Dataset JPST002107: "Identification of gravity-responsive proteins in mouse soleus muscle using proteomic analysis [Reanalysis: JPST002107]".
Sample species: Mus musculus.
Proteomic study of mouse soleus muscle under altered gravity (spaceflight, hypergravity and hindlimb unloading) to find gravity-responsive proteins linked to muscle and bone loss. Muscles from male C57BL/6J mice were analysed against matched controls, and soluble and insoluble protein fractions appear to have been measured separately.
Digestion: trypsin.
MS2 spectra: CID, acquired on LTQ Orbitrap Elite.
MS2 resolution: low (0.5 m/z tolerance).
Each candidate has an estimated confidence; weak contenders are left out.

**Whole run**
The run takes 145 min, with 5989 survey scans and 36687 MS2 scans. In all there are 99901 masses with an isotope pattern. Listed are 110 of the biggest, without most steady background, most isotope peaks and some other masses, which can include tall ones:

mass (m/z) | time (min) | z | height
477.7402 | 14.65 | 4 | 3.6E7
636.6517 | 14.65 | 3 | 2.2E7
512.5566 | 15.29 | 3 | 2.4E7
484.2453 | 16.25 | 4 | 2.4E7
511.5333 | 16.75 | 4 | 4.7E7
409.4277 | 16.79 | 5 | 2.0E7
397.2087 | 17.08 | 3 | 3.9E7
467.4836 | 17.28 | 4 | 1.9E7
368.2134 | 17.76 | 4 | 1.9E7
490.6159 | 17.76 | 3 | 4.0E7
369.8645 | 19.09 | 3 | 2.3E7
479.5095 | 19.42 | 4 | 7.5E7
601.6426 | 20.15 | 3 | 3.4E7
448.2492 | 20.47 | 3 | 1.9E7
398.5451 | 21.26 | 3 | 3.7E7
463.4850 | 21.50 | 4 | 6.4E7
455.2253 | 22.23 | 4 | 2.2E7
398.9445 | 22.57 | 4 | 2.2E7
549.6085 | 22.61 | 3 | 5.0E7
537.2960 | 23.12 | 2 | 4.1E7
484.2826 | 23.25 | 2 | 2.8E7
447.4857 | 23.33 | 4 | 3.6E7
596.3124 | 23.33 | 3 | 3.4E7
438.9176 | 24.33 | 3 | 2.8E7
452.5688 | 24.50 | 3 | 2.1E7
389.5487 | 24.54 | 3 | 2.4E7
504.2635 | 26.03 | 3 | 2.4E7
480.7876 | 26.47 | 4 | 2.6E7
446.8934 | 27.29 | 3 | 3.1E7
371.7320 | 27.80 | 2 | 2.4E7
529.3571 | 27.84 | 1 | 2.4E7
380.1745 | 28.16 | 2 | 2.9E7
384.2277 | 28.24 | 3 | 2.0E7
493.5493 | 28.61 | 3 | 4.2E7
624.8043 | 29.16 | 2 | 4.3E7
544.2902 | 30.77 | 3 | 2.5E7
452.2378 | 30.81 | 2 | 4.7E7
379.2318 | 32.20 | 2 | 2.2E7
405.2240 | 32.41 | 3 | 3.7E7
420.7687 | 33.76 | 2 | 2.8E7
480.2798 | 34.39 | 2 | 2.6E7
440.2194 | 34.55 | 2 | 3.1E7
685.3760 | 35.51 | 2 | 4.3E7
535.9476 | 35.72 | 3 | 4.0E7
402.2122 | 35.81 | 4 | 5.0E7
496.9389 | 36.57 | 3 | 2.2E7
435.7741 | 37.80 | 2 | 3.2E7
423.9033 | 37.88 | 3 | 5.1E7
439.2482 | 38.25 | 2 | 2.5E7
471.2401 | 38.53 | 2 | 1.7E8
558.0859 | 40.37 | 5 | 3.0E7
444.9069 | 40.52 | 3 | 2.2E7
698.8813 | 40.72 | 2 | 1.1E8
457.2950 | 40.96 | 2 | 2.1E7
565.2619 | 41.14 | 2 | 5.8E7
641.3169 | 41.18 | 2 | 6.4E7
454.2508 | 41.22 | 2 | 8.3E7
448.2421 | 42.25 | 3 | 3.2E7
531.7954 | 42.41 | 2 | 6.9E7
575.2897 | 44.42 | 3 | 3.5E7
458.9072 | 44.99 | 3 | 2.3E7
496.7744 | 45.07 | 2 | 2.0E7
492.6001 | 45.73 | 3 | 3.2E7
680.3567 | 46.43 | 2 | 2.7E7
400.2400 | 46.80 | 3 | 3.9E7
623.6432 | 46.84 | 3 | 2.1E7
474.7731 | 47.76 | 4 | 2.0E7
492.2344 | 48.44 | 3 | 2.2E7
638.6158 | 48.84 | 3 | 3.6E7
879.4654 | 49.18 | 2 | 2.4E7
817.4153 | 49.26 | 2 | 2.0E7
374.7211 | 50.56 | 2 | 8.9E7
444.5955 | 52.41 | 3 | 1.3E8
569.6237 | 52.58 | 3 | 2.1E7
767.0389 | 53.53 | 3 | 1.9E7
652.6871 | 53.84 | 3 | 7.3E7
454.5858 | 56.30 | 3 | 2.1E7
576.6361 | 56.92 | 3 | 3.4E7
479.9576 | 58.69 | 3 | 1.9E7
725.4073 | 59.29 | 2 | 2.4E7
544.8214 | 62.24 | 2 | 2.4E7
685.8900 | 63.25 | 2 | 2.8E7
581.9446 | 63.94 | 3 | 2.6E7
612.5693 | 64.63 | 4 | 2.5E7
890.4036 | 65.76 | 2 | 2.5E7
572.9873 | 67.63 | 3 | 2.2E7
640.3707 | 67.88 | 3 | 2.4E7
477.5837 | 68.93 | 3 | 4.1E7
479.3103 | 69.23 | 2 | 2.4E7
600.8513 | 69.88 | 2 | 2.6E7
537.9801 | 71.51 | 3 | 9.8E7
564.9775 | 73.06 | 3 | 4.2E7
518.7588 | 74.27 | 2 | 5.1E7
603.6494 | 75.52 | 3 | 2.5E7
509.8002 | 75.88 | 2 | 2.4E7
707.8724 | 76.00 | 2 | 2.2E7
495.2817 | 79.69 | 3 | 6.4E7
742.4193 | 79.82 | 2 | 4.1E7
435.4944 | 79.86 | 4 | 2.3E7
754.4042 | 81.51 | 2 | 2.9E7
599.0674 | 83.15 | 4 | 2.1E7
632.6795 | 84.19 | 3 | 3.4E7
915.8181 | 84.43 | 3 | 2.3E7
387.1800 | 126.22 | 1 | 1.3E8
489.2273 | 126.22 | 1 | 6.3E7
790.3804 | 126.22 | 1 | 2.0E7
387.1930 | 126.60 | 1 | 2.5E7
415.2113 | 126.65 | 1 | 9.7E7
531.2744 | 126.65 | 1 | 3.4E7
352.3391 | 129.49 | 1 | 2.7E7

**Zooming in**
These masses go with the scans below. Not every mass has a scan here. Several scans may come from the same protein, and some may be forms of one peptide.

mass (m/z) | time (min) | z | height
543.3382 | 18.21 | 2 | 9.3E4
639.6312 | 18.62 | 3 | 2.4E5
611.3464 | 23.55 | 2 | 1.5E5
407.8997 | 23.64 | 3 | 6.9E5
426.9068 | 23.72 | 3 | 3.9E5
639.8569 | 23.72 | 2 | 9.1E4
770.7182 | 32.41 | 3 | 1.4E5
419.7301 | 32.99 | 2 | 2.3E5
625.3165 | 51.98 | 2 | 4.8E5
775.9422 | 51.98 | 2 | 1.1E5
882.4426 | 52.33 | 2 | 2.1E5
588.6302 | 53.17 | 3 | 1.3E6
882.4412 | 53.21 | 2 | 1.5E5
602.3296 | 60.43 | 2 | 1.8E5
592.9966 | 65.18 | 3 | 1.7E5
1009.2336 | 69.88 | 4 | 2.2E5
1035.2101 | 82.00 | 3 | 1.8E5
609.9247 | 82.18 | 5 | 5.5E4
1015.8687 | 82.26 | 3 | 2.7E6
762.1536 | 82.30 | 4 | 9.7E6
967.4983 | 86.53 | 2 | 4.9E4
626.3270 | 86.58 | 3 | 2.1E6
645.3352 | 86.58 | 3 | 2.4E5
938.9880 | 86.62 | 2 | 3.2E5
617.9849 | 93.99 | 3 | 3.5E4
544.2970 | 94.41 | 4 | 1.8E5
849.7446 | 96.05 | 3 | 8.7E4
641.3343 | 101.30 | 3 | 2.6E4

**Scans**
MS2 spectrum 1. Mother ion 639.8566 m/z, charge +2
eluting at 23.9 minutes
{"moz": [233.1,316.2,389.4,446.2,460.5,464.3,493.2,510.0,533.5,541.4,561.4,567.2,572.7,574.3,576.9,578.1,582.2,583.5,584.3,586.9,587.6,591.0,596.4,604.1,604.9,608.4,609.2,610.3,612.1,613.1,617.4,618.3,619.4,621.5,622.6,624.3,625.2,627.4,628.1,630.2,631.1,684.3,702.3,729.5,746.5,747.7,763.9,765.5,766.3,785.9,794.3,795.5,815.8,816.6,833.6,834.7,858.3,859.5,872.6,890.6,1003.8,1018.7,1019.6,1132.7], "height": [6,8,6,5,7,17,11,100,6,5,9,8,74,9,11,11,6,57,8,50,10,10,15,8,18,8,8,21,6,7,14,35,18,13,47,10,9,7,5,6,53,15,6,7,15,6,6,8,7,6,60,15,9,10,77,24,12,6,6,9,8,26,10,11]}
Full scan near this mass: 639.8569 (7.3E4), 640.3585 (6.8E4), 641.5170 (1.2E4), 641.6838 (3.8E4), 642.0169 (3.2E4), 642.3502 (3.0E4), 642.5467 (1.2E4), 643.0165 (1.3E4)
Putative IDs:
1) IFK[Carbamidomethyl]SQGTALEK - 90%
Protein: Malate dehydrogenase, cytoplasmic (Mdh1, P14152)
Peak identities:
| m/z | ion |
|---|---|
| 233.1 | a2 |
| 389.4 | y3 |
| 460.5 | y4 |
| 510.0 | y9++ |
| 533.5 | b4 |
| 561.4 | y5 |
| 583.5 | y10++ |
| 618.3 | y6 |
| 619.4 | y6 13C |
| 631.1 | precursor-H2O++ |
| 729.5 | y7-NH3 |
| 746.5 | y7 |
| 833.6 | y8 |
| 834.7 | y8 13C |
| 872.6 | b8-H2O |
| 890.6 | b8 |
| 1003.8 | b9 |
| 1018.7 | y9 |
| 1019.6 | y9 13C |
| 1132.7 | b10 |

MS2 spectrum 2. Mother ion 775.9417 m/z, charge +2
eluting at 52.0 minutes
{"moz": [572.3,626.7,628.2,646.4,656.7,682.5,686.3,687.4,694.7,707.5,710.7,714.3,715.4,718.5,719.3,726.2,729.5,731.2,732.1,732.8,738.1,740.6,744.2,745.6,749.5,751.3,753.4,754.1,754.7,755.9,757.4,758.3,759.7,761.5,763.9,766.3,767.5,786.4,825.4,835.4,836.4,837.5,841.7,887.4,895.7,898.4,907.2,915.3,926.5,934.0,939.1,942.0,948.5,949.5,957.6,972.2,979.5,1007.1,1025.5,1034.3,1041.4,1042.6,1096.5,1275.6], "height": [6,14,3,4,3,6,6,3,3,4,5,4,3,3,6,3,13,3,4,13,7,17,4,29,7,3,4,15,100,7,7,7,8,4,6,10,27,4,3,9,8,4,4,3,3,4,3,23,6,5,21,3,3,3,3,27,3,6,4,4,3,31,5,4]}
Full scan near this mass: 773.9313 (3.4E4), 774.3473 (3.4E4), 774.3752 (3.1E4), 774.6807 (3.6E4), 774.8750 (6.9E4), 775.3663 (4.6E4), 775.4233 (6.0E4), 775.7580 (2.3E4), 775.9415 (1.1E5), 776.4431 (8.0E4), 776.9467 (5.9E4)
Putative IDs:
1) [Carbamyl]-APIIAVTRNPQTAR - 30%
Protein: Pyruvate kinase PKM (Pkm, P52480), if the peptide is right
Peak identities:
| m/z | ion |
|---|---|
| 572.3 | y5 |
| 686.3 | y6 |
| 687.4 | y6 13C |
| 825.4 | y7-NH3 |
| 926.5 | y8-NH3 |
| 979.5 | b9 |
| 1025.5 | y9-NH3 |
| 1042.6 | y9 |
| 1096.5 | y10-NH3 |

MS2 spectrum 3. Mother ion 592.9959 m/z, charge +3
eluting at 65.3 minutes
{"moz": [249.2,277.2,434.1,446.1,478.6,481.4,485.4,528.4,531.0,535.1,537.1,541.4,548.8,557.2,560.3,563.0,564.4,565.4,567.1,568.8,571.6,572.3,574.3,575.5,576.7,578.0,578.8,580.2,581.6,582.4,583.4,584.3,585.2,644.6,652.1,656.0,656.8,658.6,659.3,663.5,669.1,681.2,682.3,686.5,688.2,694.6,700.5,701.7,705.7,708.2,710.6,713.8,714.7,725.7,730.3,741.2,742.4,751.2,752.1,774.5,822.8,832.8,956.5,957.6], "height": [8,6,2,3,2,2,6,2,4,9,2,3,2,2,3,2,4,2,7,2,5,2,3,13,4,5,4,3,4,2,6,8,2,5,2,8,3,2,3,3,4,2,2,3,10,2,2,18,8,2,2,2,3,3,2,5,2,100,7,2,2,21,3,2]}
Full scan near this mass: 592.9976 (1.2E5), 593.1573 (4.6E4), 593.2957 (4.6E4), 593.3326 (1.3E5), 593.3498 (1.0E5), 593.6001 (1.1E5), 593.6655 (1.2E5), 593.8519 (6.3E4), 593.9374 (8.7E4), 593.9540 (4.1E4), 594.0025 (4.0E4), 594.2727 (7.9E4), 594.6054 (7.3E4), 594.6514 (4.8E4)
Putative IDs:
1) IYVDDGLISLQVK[Carbamidomethyl]EK - 25%
2) IYVDDGLISLQVKE[Carbamidomethyl]K - 10%
The site of the modification is ambiguous.
Protein: Pyruvate kinase PKM (Pkm, P52480), if the peptide is right
Peak identities under the best match:
| m/z | ion |
|---|---|
| 249.2 | a2 |
| 277.2 | b2 |
| 560.3 | y4 |
| 688.2 | y5 |
| 701.7 | y12++ |
| 751.2 | y13++ or b13++ |
| 832.8 | y14++ |

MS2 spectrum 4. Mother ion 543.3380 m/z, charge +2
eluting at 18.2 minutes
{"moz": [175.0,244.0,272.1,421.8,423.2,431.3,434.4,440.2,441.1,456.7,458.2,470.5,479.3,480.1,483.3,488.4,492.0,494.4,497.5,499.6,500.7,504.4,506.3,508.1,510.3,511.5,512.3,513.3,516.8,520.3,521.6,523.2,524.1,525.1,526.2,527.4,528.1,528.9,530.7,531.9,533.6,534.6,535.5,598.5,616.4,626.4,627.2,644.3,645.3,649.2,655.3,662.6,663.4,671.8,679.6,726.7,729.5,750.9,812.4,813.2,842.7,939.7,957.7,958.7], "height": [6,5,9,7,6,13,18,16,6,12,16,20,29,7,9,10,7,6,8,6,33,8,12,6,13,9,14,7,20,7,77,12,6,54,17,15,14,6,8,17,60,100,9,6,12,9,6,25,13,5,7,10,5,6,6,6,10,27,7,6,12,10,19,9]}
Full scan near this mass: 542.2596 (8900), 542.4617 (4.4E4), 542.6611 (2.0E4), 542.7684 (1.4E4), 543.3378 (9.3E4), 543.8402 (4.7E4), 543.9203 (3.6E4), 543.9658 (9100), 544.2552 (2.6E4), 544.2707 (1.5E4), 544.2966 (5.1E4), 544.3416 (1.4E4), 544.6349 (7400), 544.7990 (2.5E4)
Putative IDs:
1) KDLLK[Carbamidomethyl]ANVK - 75%
Protein: Malate dehydrogenase, cytoplasmic (Mdh1, P14152), if the peptide is right
Peak identities:
| m/z | ion |
|---|---|
| 421.8 | y7++ |
| 431.3 | y4 |
| 470.5 | b4 |
| 534.6 | precursor-H2O++ |
| 598.5 | y5-H2O |
| 616.4 | y5 |
| 726.7 | b6 |
| 729.5 | y6 |
| 842.7 | y7 |
| 939.7 | b8 |
| 957.7 | y8 |
| 958.7 | y8 13C |

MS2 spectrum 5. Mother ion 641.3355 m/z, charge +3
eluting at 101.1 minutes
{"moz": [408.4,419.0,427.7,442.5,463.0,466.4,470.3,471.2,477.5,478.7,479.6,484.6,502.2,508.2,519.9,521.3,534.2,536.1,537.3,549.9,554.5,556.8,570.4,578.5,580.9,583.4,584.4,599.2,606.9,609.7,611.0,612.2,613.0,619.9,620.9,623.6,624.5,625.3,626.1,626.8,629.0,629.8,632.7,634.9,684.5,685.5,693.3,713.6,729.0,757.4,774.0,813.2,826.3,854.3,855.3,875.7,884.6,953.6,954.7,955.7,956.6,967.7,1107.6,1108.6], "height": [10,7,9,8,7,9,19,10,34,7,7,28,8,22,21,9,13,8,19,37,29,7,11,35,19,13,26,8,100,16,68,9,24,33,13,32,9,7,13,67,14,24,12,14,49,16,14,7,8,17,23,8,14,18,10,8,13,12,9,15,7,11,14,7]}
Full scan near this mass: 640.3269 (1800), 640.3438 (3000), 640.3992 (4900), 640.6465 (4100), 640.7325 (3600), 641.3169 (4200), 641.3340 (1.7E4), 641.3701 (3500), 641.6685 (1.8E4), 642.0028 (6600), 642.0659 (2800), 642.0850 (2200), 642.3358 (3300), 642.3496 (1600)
Putative IDs:
1) [Carbamyl]-EMLKVLPLAEEYC[Carbamidomethyl]RK - 60%
Protein: Inactive ADP-ribosyltransferase ARH2 (Adprhl1, Q8BGK2), if the peptide is right
Peak identities:
| m/z | ion |
|---|---|
| 419.0 | b7-H2O++ |
| 427.7 | b7++ |
| 463.0 | y3 |
| 484.6 | b8++ |
| 519.9 | b9++ |
| 583.4 | y9++ |
| 584.4 | b10++ or y14+++ |
| 757.4 | b6 |
| 875.7 | y14++ |
| 884.6 | y6 |
| 967.7 | b8 |

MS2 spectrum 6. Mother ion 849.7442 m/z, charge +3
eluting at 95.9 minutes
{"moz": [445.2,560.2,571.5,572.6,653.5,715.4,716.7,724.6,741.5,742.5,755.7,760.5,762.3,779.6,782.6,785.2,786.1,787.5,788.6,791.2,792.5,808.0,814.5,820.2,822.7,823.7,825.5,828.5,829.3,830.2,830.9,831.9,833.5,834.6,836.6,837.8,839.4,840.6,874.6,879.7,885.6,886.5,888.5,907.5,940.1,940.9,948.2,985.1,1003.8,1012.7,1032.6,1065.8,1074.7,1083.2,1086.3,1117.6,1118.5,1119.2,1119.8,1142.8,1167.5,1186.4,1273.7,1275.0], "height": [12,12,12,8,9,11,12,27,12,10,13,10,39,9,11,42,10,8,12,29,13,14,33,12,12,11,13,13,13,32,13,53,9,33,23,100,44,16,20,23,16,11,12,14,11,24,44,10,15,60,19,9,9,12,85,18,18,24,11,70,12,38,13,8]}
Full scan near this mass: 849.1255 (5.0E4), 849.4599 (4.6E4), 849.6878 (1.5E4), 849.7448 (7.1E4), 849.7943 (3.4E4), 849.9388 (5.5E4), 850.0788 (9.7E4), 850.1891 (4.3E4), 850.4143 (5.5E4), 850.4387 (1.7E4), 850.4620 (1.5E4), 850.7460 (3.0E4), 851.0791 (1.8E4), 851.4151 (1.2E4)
Putative IDs:
1) [Carbamidomethyl]-MDLTAKELTEEKETAFEFLSSA - 25%
2) MDLTAKELTEEK[Carbamidomethyl]ETAFEFLSSA - 15%
3) MDLTAKELTEE[Carbamidomethyl]KETAFEFLSSA - 5%
4) MDLTAKELTE[Carbamidomethyl]EKETAFEFLSSA - 5%
The site of the modification is ambiguous.
Protein: Malate dehydrogenase, cytoplasmic (Mdh1, P14152), if the peptide is right
Peak identities under the best match:
| m/z | ion |
|---|---|
| 653.5 | y6 |
| 762.3 | b19+++ |
| 788.6 | b13++ |
| 839.4 | b14++ |
| 874.6 | b15++ |
| 948.2 | b16++ |
| 1012.7 | b17++ |
| 1086.3 | b18++ |
| 1142.8 | b19++ |
| 1186.4 | b20++ |

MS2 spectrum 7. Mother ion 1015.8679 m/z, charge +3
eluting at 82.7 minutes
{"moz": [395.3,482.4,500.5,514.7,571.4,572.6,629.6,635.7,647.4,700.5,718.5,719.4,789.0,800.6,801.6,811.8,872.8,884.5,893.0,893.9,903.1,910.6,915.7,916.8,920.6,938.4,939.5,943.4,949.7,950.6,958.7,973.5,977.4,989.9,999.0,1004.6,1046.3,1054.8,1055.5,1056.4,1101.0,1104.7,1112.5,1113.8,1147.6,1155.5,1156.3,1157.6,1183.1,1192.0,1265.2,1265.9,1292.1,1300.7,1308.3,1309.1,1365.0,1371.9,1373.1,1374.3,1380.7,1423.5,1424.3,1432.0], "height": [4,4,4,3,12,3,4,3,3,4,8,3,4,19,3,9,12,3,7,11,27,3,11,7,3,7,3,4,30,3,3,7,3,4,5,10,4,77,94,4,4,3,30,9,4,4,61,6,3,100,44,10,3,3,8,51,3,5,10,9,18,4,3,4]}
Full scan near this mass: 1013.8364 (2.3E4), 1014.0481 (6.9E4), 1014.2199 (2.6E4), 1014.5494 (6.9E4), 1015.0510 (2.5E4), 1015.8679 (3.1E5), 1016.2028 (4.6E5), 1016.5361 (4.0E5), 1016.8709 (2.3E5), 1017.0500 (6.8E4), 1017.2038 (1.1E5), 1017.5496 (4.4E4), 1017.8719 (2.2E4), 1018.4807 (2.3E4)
Putative IDs:
1) EATESFASDPILYRPVAVALDTKGPEIR - 99%
Protein: Pyruvate kinase PKM (Pkm, P52480)
Peak identities:
| m/z | ion |
|---|---|
| 571.4 | y5 |
| 647.4 | b6-H2O |
| 718.5 | b7-H2O |
| 719.4 | b7-H2O 13C |
| 800.6 | y7 |
| 801.6 | y7 13C |
| 811.8 | y15++ |
| 872.8 | y24+++ |
| 893.0 | y16++ |
| 938.4 | b9 |
| 939.5 | b9 13C |
| 949.7 | y17++ |
| 1054.8 | y19++ |
| 1112.5 | y20++ |
| 1265.2 | y23++ |
| 1308.3 | y24++ |
| 1373.1 | y25++ |
| 1423.5 | y26++ |

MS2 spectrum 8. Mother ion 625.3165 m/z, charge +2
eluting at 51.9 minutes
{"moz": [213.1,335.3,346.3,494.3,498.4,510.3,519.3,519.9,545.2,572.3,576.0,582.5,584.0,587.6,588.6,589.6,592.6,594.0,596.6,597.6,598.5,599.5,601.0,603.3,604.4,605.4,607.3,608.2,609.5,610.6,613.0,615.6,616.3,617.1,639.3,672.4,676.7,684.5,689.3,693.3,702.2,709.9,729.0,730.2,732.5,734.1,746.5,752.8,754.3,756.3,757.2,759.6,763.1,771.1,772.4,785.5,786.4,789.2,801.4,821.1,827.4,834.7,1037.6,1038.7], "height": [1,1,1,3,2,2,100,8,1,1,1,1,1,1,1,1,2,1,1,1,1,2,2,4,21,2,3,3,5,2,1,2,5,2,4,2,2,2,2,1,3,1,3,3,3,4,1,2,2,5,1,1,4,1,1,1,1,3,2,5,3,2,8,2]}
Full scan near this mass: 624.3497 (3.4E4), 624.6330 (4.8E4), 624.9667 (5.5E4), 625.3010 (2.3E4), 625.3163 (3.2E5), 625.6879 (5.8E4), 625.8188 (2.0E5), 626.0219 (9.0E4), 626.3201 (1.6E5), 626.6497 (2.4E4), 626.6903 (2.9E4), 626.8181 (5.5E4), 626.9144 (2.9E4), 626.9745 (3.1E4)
Putative IDs:
1) VLPLAEEYC[Carbamidomethyl]R - 99%
Protein: Inactive ADP-ribosyltransferase ARH2 (Adprhl1, Q8BGK2)
Peak identities:
| m/z | ion |
|---|---|
| 494.3 | b5 |
| 519.3 | y8++ |
| 616.3 | precursor-H2O++ |
| 756.3 | y5 |
| 757.2 | y5 13C |
| 827.4 | y6 |
| 1037.6 | y8 |
| 1038.7 | y8 13C |

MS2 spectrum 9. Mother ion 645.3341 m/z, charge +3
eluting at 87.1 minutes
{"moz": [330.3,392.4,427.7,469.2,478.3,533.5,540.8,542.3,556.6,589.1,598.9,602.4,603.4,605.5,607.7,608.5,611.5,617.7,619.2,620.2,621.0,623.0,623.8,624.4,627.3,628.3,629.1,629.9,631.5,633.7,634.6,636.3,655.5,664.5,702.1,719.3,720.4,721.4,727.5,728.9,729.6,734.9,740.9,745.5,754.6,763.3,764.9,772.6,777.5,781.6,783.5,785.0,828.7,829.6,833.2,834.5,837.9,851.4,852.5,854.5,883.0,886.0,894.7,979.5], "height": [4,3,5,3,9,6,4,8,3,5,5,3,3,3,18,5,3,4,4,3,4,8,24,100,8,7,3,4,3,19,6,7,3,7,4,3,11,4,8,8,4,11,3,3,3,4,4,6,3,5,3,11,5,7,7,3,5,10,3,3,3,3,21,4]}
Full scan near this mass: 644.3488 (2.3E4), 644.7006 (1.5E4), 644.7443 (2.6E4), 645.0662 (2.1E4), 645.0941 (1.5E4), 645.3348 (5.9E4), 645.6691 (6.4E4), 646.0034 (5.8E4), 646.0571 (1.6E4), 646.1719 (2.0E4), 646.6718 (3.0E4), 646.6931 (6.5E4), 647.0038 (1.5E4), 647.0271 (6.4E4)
Putative IDs:
1) [Carbamidomethyl]-AGKPVIC[Carbamidomethyl]ATQMLESMIK - 50%
2) AGK[Carbamidomethyl]PVIC[Carbamidomethyl]ATQMLESMIK - 25%
The site of the modification is ambiguous.
Protein: Pyruvate kinase PKM (Pkm, P52480), if the peptide is right
Peak identities under the best match:
| m/z | ion |
|---|---|
| 478.3 | y4 |
| 542.3 | b10++ |
| 607.7 | b11++ |
| 720.4 | y6 |
| 721.4 | y6 13C |
| 728.9 | b13++ |
| 783.5 | b7 |
| 851.4 | y7 |
| 852.5 | y7 13C |
| 854.5 | b8 |
| 894.7 | b16++ or y16-H2O++ |
| 979.5 | y8 |

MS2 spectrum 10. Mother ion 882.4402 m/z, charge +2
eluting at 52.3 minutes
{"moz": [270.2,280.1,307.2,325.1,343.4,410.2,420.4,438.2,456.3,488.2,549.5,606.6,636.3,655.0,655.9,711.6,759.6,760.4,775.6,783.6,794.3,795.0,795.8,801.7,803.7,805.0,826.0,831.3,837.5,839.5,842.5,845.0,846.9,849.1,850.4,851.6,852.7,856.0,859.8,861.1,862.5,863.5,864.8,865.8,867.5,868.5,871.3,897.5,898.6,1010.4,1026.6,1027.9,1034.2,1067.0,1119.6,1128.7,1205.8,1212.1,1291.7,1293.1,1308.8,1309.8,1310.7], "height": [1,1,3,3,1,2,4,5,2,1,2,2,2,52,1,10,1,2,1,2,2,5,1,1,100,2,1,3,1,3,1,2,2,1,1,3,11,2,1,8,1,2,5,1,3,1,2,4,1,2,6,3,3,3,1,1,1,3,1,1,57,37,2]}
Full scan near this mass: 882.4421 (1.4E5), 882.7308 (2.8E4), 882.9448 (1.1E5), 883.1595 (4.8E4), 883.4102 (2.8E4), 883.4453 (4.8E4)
Putative IDs:
1) SAPSIPK[Carbamidomethyl]ENFSC[Carbamidomethyl]LTR - 70%
Protein: Malate dehydrogenase, cytoplasmic (Mdh1, P14152), if the peptide is right
Peak identities:
| m/z | ion |
|---|---|
| 325.1 | b4-H2O |
| 438.2 | b5-H2O |
| 456.3 | b5 |
| 636.3 | y5 |
| 655.0 | y10++ |
| 711.6 | y11++ |
| 803.7 | y13++ |
| 867.5 | b8 |
| 868.5 | b8 13C |
| 897.5 | y7 |
| 898.6 | y7 13C |
| 1026.6 | y8 |
| 1308.8 | y10 |
| 1309.8 | y10 13C |

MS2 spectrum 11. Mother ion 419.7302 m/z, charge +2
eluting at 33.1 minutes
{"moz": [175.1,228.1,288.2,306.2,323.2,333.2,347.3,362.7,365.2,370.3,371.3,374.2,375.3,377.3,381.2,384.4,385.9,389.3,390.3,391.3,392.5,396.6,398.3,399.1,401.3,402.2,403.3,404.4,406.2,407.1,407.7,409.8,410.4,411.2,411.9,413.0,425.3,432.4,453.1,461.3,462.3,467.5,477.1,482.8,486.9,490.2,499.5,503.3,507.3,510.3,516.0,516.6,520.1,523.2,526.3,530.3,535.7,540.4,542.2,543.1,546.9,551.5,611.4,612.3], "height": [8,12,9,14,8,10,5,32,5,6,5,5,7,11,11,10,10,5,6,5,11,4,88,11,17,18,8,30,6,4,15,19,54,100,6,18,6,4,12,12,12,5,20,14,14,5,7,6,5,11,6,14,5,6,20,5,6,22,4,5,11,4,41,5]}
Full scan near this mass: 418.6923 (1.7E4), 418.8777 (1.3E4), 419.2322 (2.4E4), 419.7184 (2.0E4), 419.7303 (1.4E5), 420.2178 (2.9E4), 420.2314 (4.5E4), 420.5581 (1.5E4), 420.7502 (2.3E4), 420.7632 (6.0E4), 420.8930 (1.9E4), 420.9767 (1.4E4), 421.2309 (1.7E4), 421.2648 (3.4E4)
Putative IDs: unidentified

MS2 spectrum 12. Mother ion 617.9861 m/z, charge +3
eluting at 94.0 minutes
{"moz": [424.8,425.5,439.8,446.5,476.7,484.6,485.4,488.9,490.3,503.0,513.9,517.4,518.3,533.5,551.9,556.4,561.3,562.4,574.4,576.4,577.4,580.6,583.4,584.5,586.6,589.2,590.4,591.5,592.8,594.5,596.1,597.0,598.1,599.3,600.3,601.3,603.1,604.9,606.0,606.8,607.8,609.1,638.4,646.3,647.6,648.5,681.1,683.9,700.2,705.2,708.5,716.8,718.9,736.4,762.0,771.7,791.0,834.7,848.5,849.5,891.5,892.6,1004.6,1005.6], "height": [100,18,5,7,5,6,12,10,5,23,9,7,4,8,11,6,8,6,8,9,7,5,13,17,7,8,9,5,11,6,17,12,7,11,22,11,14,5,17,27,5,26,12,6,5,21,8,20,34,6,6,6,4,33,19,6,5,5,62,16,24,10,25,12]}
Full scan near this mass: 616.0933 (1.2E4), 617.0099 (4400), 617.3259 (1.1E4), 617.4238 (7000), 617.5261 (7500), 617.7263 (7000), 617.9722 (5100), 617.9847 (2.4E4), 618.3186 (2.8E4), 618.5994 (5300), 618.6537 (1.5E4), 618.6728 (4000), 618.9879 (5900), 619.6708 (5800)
Putative IDs:
1) [Carbamyl]-TWKFVEGLPINDFSR - 20%
2) TWK[Carbamyl]FVEGLPINDFSR - 15%
The site of the modification is ambiguous.
Protein: Malate dehydrogenase, cytoplasmic (Mdh1, P14152), if the peptide is right
Peak identities under the best match:
| m/z | ion |
|---|---|
| 424.8 | y7++ |
| 446.5 | b7++ |
| 503.0 | b8++ |
| 574.4 | y10++ |
| 638.4 | y5 |
| 848.5 | y7 |
| 849.5 | y7 13C |
| 891.5 | b7 |
| 892.6 | b7 13C |
| 1004.6 | b8 |
| 1005.6 | b8 13C |

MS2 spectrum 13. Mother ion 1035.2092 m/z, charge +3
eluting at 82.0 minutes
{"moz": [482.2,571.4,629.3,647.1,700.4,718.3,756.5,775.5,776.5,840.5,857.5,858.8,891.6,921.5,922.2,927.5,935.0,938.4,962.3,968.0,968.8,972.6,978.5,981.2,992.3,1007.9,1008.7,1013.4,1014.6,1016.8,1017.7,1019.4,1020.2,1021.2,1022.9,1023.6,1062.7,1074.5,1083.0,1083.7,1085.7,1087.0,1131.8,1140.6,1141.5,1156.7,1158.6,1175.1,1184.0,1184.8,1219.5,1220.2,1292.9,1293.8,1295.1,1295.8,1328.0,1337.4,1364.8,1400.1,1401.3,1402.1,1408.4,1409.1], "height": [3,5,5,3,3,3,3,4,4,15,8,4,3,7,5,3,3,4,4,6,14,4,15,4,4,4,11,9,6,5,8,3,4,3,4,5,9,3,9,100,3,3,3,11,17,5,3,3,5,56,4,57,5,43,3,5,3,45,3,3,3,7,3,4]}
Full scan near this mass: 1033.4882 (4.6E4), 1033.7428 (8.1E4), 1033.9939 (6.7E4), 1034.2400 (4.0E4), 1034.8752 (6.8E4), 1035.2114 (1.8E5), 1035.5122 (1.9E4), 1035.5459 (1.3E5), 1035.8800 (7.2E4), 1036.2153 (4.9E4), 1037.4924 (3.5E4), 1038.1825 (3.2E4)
Putative IDs:
1) EATESFASDPILYRPVAVALDTK[Carboxymethyl]GPEIR - 35%
Protein: Pyruvate kinase PKM (Pkm, P52480), if the peptide is right
Peak identities:
| m/z | ion |
|---|---|
| 571.4 | y5 |
| 718.3 | b7-H2O |
| 840.5 | y15++ or y7-H2O |
| 922.2 | y16++ |
| 938.4 | b9 |
| 968.8 | y26+++ |
| 978.5 | y17++ |
| 1083.7 | y19++ |
| 1140.6 | y10-NH3 |
| 1141.5 | y20++ |
| 1184.8 | y21++ |
| 1220.2 | y22++ |
| 1293.8 | y23++ |
| 1295.8 | b24++ |
| 1337.4 | y24++ |

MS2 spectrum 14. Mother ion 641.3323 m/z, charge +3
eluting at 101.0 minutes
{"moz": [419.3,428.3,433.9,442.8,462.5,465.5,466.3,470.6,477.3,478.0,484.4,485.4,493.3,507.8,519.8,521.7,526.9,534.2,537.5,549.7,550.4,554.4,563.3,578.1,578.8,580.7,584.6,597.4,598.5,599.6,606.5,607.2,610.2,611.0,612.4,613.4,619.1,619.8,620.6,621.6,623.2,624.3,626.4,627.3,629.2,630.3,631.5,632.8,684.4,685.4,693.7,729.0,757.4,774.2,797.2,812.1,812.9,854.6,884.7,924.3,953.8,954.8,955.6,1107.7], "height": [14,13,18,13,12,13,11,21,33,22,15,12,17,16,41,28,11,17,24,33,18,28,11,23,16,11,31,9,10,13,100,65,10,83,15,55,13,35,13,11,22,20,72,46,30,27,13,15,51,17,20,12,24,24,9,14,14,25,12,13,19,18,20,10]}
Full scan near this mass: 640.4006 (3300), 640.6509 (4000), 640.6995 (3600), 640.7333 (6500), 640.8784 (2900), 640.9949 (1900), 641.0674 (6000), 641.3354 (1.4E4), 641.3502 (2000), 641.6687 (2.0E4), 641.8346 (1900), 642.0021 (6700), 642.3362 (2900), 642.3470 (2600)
Putative IDs: unknown

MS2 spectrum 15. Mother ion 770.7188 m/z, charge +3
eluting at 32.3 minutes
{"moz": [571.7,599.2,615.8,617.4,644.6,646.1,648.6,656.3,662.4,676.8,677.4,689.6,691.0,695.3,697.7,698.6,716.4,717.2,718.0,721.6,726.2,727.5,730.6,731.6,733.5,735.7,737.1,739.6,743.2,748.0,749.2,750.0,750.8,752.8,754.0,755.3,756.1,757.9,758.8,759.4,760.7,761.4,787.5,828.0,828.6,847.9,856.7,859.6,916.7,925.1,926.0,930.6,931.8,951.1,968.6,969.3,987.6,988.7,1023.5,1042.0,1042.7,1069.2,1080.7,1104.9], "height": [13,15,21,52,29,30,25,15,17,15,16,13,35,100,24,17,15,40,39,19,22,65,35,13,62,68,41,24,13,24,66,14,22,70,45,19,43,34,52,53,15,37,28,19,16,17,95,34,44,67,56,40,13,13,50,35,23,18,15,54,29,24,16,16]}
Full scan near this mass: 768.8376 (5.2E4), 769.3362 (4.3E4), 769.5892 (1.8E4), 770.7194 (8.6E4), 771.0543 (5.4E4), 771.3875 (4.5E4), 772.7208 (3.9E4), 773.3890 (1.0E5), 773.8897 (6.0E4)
Putative IDs:
1) LNFSHGTH[Carbamidomethyl]EYHAETIKNVR - 15%
2) LNFSH[Carbamidomethyl]GTHEYHAETIKNVR - 15%
3) LNFSHGTHEYHAETIK[Carbamidomethyl]NVR - 15%
4) LNFSHGTHEYH[Carbamidomethyl]AETIKNVR - 10%
The site of the modification is ambiguous.
Protein: Pyruvate kinase PKM (Pkm, P52480), if the peptide is right
Peak identities under the best match:
| m/z | ion |
|---|---|
| 599.2 | b5 or b15+++ |
| 615.8 | y10++ |
| 656.3 | b6 |
| 691.0 | b11++ |
| 695.3 | y17+++ |
| 726.2 | b12++ |
| 730.6 | y6 |
| 731.6 | y6 13C |
| 828.0 | y13++ |
| 856.7 | y14++ |
| 859.6 | y7 |
| 925.1 | y15++ |
| 930.6 | y8 |
| 931.8 | y8 13C |
| 968.6 | y16++ |
| 1042.0 | y17++ |

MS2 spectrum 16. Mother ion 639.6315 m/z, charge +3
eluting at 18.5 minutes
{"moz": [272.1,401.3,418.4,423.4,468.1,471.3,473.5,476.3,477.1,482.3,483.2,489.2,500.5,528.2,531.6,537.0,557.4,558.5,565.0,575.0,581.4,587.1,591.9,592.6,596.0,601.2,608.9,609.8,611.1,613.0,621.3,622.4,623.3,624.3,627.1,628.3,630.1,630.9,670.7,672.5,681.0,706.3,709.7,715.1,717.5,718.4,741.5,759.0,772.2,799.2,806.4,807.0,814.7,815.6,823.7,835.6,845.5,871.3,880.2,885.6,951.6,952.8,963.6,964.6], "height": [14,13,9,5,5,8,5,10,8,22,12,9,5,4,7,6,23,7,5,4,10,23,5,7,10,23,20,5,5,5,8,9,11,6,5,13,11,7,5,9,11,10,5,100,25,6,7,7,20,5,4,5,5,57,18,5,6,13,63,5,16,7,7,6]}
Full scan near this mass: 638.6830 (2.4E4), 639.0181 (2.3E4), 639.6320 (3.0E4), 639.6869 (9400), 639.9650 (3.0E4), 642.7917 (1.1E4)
Putative IDs:
1) SAESNPKTQEQC[Carbamidomethyl]GVEPR - 99%
Protein: Protein phosphatase 1 regulatory subunit 1A (Ppp1r1a, Q9ERT9)
Peak identities:
| m/z | ion |
|---|---|
| 272.1 | y2 |
| 401.3 | y3 |
| 471.3 | b5-H2O or y12-H2O+++ |
| 477.1 | y12+++ |
| 482.3 | y4-H2O |
| 489.2 | b5 |
| 500.5 | y4 |
| 537.0 | b10++ |
| 557.4 | y5 |
| 558.5 | y5 13C |
| 587.1 | y15+++ |
| 601.2 | b11++ |
| 681.0 | b12++ |
| 715.1 | y12++ |
| 717.5 | y6 |
| 718.4 | y6 13C |
| 759.0 | b14++ |
| 772.2 | y13++ |
| 815.6 | y14++ |
| 823.7 | b15++ |
| 845.5 | y7 |
| 880.2 | y15++ |

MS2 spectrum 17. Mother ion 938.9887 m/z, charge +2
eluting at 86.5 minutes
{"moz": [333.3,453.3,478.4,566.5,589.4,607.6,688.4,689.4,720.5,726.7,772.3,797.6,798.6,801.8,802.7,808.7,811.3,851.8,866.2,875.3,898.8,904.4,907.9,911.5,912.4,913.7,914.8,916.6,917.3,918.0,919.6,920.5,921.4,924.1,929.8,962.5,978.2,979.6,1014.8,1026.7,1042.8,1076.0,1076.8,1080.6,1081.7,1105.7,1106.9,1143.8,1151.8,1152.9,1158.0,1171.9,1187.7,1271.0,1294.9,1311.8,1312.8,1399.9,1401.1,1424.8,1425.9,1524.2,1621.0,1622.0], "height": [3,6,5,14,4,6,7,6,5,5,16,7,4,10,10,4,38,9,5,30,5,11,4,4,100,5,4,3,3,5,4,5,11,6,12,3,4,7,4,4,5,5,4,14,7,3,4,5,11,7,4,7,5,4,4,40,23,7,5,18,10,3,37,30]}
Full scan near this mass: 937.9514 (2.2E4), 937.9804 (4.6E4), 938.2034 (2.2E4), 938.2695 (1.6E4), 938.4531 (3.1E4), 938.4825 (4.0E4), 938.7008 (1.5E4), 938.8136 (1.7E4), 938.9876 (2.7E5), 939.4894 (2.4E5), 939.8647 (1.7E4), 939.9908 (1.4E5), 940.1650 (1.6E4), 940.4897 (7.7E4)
Putative IDs:
1) AGKPVIC[Carbamidomethyl]ATQMLESMIK - 99%
Protein: Pyruvate kinase PKM (Pkm, P52480)
Peak identities:
| m/z | ion |
|---|---|
| 453.3 | b5 |
| 478.4 | y4 |
| 566.5 | b6 |
| 589.4 | y5-H2O |
| 607.6 | y5 |
| 720.5 | y6 |
| 726.7 | b7 |
| 797.6 | b8 |
| 798.6 | b8 13C |
| 811.3 | y14++ |
| 875.3 | y15++ |
| 979.6 | y8 |
| 1026.7 | b10 |
| 1080.6 | y9 |
| 1081.7 | y9 13C |
| 1151.8 | y10 |
| 1152.9 | y10 13C |
| 1311.8 | y11 |
| 1312.8 | y11 13C |
| 1399.9 | b13 |
| 1424.8 | y12 |
| 1425.9 | y12 13C |
| 1621.0 | y14 |
| 1622.0 | y14 13C |

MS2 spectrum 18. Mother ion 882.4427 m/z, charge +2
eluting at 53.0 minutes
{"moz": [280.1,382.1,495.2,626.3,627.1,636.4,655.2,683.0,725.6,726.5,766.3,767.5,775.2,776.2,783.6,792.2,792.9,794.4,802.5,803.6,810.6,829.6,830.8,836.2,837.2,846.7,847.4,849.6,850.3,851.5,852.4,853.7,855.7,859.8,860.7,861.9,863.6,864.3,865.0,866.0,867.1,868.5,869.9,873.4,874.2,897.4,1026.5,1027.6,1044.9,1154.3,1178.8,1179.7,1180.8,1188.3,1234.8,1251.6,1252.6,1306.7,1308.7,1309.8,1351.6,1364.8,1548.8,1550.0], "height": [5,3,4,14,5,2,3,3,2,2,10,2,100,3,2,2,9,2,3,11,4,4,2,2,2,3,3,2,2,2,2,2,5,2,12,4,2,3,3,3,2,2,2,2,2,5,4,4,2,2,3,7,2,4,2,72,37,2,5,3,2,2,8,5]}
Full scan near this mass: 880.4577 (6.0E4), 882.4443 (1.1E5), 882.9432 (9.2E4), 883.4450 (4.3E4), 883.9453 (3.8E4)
Putative IDs:
1) [Carbamidomethyl]-SAPSIPKENFSC[Carbamidomethyl]LTR - 85%
Protein: Malate dehydrogenase, cytoplasmic (Mdh1, P14152)
Peak identities:
| m/z | ion |
|---|---|
| 382.1 | b4-H2O |
| 495.2 | b5-H2O |
| 626.3 | y10++ |
| 636.4 | y5 |
| 683.0 | y11++ |
| 775.2 | y13++ |
| 810.6 | y14++ |
| 873.4 | precursor-H2O++ |
| 897.4 | y7 |
| 1026.5 | y8 |
| 1251.6 | y10 |
| 1252.6 | y10 13C |
| 1548.8 | y13 |
| 1550.0 | y13 13C |

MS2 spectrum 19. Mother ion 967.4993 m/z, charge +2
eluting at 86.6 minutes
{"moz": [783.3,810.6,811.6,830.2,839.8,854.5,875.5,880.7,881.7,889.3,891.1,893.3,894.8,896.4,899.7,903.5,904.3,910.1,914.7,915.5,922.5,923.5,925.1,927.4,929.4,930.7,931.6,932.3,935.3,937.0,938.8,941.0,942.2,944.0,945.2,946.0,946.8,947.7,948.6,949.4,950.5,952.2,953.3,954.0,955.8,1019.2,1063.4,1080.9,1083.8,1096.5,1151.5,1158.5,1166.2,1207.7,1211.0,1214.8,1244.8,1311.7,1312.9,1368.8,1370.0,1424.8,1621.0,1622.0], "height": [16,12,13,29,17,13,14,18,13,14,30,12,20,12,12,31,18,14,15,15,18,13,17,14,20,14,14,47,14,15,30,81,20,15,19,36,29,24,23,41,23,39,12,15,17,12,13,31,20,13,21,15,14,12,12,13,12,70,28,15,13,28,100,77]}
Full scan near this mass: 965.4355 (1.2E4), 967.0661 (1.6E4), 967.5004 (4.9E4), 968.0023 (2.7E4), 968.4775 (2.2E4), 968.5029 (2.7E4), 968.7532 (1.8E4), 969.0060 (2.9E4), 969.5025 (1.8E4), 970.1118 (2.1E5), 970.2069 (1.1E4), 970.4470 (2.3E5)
Relative to scan 17, the neutral mass is about 57.02 Da heavier. Shared peaks include scan 17's y9, y10, y11, y12 and y14. Shifted by that mass, divided by the ion's charge: scan 17's b8 to 854.5, b10 to 1083.8, y15++ to 903.5.
Putative IDs:
1) AGK[Carbamidomethyl]PVIC[Carbamidomethyl]ATQMLESMIK - 55%
2) [Carbamidomethyl]-AGKPVIC[Carbamidomethyl]ATQMLESMIK - 15%
The site of the modification is ambiguous.
Protein: Pyruvate kinase PKM (Pkm, P52480), if the peptide is right
Peak identities under the best match:
| m/z | ion |
|---|---|
| 854.5 | b8 |
| 903.5 | y15++ |
| 932.3 | y16++ |
| 955.8 | b9 |
| 1080.9 | y9 |
| 1083.8 | b10 |
| 1151.5 | y10 |
| 1214.8 | b11 |
| 1311.7 | y11 |
| 1424.8 | y12 |
| 1621.0 | y14 |
| 1622.0 | y14 13C |

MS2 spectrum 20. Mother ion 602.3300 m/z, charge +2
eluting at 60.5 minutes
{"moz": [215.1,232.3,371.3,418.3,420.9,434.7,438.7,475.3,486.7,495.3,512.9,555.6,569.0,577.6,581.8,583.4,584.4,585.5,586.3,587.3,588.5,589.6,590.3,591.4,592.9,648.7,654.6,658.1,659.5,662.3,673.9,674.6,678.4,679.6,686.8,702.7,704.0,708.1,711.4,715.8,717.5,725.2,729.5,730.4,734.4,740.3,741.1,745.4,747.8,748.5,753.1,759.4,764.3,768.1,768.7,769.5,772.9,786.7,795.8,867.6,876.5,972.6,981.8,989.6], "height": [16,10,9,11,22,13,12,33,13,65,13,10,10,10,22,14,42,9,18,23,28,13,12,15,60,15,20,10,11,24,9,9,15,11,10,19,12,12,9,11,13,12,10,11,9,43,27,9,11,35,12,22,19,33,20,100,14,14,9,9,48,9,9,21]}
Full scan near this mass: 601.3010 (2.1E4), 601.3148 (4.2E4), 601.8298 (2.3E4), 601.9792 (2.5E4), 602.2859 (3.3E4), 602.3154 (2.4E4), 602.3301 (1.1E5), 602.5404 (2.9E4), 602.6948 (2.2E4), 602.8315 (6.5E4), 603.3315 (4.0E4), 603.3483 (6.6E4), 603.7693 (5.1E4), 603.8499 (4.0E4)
Putative IDs:
1) TLIQC[Carbamidomethyl]LGSVGR - 99%
Protein: Cullin-associated NEDD8-dissociated protein 2 (Cand2, Q6ZQ73)
Peak identities:
| m/z | ion |
|---|---|
| 232.3 | y2 |
| 418.3 | y4 |
| 475.3 | y5 |
| 495.3 | y9++ |
| 588.5 | y6 |
| 589.6 | y6 13C |
| 592.9 | precursor-H2O++ |
| 711.4 | b6-H2O |
| 729.5 | b6 |
| 748.5 | y7 |
| 769.5 | b7-NH3 |
| 876.5 | y8 |
| 972.6 | b9 |
| 989.6 | y9 |

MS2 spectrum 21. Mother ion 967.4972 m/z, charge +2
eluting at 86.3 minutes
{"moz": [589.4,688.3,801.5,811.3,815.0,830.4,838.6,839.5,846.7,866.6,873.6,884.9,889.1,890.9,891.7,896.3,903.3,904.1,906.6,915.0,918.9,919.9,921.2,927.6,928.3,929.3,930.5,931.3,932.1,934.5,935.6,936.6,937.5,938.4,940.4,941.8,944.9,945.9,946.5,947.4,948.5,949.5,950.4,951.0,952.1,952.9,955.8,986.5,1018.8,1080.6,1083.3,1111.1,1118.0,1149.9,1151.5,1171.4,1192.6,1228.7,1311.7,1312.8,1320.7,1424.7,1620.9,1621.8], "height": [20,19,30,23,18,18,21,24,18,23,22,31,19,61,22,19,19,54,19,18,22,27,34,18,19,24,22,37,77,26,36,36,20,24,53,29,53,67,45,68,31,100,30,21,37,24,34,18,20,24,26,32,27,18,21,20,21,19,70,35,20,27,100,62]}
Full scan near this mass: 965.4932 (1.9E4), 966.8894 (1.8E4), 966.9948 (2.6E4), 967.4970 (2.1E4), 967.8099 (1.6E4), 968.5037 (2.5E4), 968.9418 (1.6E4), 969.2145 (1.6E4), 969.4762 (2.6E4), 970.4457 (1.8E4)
Relative to scan 17, this peptide measures about 57.02 Da heavier. The peaks in common include that scan's y9, y10, y11, y12, y14 and y14++.
Putative IDs:
1) AGK[Carbamidomethyl]PVIC[Carbamidomethyl]ATQMLESMIK - 55%
2) [Carbamidomethyl]-AGKPVIC[Carbamidomethyl]ATQMLESMIK - 15%
The site of the modification is ambiguous.
Protein: Pyruvate kinase PKM (Pkm, P52480), if the peptide is right
Peak identities under the best match:
| m/z | ion |
|---|---|
| 589.4 | y5-H2O |
| 811.3 | y14++ |
| 932.1 | y16++ |
| 938.4 | b9-NH3 |
| 1080.6 | y9 |
| 1151.5 | y10 |
| 1311.7 | y11 |
| 1312.8 | y11 13C |
| 1424.7 | y12 |
| 1620.9 | y14 |
| 1621.8 | y14 13C |

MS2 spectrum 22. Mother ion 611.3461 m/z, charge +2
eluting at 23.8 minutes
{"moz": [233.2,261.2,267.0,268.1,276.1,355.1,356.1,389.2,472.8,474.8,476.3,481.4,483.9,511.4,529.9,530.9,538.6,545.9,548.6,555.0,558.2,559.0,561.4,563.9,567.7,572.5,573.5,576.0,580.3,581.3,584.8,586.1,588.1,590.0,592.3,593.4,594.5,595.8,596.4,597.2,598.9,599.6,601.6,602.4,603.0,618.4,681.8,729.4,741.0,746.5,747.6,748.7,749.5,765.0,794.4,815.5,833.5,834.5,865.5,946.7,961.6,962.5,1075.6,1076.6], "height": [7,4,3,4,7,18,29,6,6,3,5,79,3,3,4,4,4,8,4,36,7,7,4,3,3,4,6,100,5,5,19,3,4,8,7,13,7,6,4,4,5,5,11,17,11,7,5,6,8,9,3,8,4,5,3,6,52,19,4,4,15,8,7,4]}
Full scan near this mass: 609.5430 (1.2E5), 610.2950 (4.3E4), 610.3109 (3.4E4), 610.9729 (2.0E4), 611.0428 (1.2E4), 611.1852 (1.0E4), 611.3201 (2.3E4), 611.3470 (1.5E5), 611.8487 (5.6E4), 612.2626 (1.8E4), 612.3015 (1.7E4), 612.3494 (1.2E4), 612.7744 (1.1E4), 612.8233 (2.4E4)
Against scan 1, this peptide measures about 57.02 Da lighter. Shared peaks include scan 1's y5, y6, y7 and y8. Shifted by that mass, divided by the ion's charge: scan 1's b4 to 476.3, b10 to 1075.6, y9 to 961.6, y9++ to 481.4, y10++ to 555.0.
Putative IDs:
1) IFKSQGTALEK - 99%
Protein: Malate dehydrogenase, cytoplasmic (Mdh1, P14152)
Peak identities:
| m/z | ion |
|---|---|
| 233.2 | a2 |
| 261.2 | b2 |
| 276.1 | y2 |
| 476.3 | b4 |
| 481.4 | y9++ |
| 545.9 | y10-H2O++ |
| 555.0 | y10++ |
| 561.4 | y5 |
| 602.4 | precursor-H2O++ |
| 618.4 | y6 |
| 729.4 | y7-NH3 |
| 746.5 | y7 |
| 747.6 | y7 13C |
| 833.5 | y8 |
| 834.5 | y8 13C |
| 961.6 | y9 |
| 962.5 | y9 13C |
| 1075.6 | b10 |
| 1076.6 | b10 13C |

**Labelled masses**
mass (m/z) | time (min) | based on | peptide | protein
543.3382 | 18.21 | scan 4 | KDLLK[Carbamidomethyl]ANVK (uncertain) | Mdh1, if the peptide is right
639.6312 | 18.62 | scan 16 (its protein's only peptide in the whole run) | SAESNPKTQEQC[Carbamidomethyl]GVEPR | Ppp1r1a (rests on one peptide)
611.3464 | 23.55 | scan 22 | IFKSQGTALEK | Mdh1
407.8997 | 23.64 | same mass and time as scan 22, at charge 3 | IFKSQGTALEK | Mdh1
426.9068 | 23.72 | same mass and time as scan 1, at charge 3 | IFK[Carbamidomethyl]SQGTALEK | Mdh1
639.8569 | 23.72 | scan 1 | IFK[Carbamidomethyl]SQGTALEK | Mdh1
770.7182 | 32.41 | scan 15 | LNFSHGTH[Carbamidomethyl]EYHAETIKNVR (only a guess) | Pkm, if the peptide is right
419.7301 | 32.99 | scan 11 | unassigned | -
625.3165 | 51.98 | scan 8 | VLPLAEEYC[Carbamidomethyl]R | Adprhl1
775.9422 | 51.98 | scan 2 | [Carbamyl]-APIIAVTRNPQTAR (only a guess) | Pkm, if the peptide is right
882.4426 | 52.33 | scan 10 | SAPSIPK[Carbamidomethyl]ENFSC[Carbamidomethyl]LTR (uncertain) | Mdh1, if the peptide is right
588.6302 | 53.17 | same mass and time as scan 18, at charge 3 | [Carbamidomethyl]-SAPSIPKENFSC[Carbamidomethyl]LTR | Mdh1
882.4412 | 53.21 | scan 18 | [Carbamidomethyl]-SAPSIPKENFSC[Carbamidomethyl]LTR | Mdh1
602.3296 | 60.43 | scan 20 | TLIQC[Carbamidomethyl]LGSVGR | Cand2
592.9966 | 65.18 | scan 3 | IYVDDGLISLQVK[Carbamidomethyl]EK (only a guess) | Pkm, if the peptide is right
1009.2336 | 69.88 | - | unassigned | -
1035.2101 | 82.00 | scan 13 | EATESFASDPILYRPVAVALDTK[Carboxymethyl]GPEIR (only a guess) | Pkm, if the peptide is right
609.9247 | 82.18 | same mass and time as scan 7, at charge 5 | EATESFASDPILYRPVAVALDTKGPEIR | Pkm
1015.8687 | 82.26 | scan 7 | EATESFASDPILYRPVAVALDTKGPEIR | Pkm
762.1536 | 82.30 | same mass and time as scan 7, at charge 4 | EATESFASDPILYRPVAVALDTKGPEIR | Pkm
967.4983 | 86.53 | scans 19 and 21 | AGK[Carbamidomethyl]PVIC[Carbamidomethyl]ATQMLESMIK (uncertain) | Pkm, if the peptide is right
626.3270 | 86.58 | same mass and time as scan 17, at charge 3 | AGKPVIC[Carbamidomethyl]ATQMLESMIK | Pkm
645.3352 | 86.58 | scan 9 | [Carbamidomethyl]-AGKPVIC[Carbamidomethyl]ATQMLESMIK (only a guess) | Pkm, if the peptide is right
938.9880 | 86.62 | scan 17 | AGKPVIC[Carbamidomethyl]ATQMLESMIK | Pkm
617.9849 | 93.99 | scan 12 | [Carbamyl]-TWKFVEGLPINDFSR (only a guess) | Mdh1, if the peptide is right
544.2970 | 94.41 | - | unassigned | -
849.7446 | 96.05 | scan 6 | [Carbamidomethyl]-MDLTAKELTEEKETAFEFLSSA (only a guess) | Mdh1, if the peptide is right
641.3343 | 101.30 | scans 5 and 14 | [Carbamyl]-EMLKVLPLAEEYC[Carbamidomethyl]RK (uncertain) | Adprhl1, if the peptide is right

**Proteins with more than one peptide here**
- Scans 1, 18 and 22: 2 peptides of Malate dehydrogenase, cytoplasmic (Mdh1, P14152). These scans cover residues 108-118 and 143-157 of its 334 residues. Scans 4, 6, 10 and 12 may belong here too.
- Scans 7 and 17: 2 peptides of Pyruvate kinase PKM (Pkm, P52480). These scans cover residues 93-120 and 320-336 of its 531 residues. Scans 2, 3, 9, 13, 15, 19 and 21 may belong here too.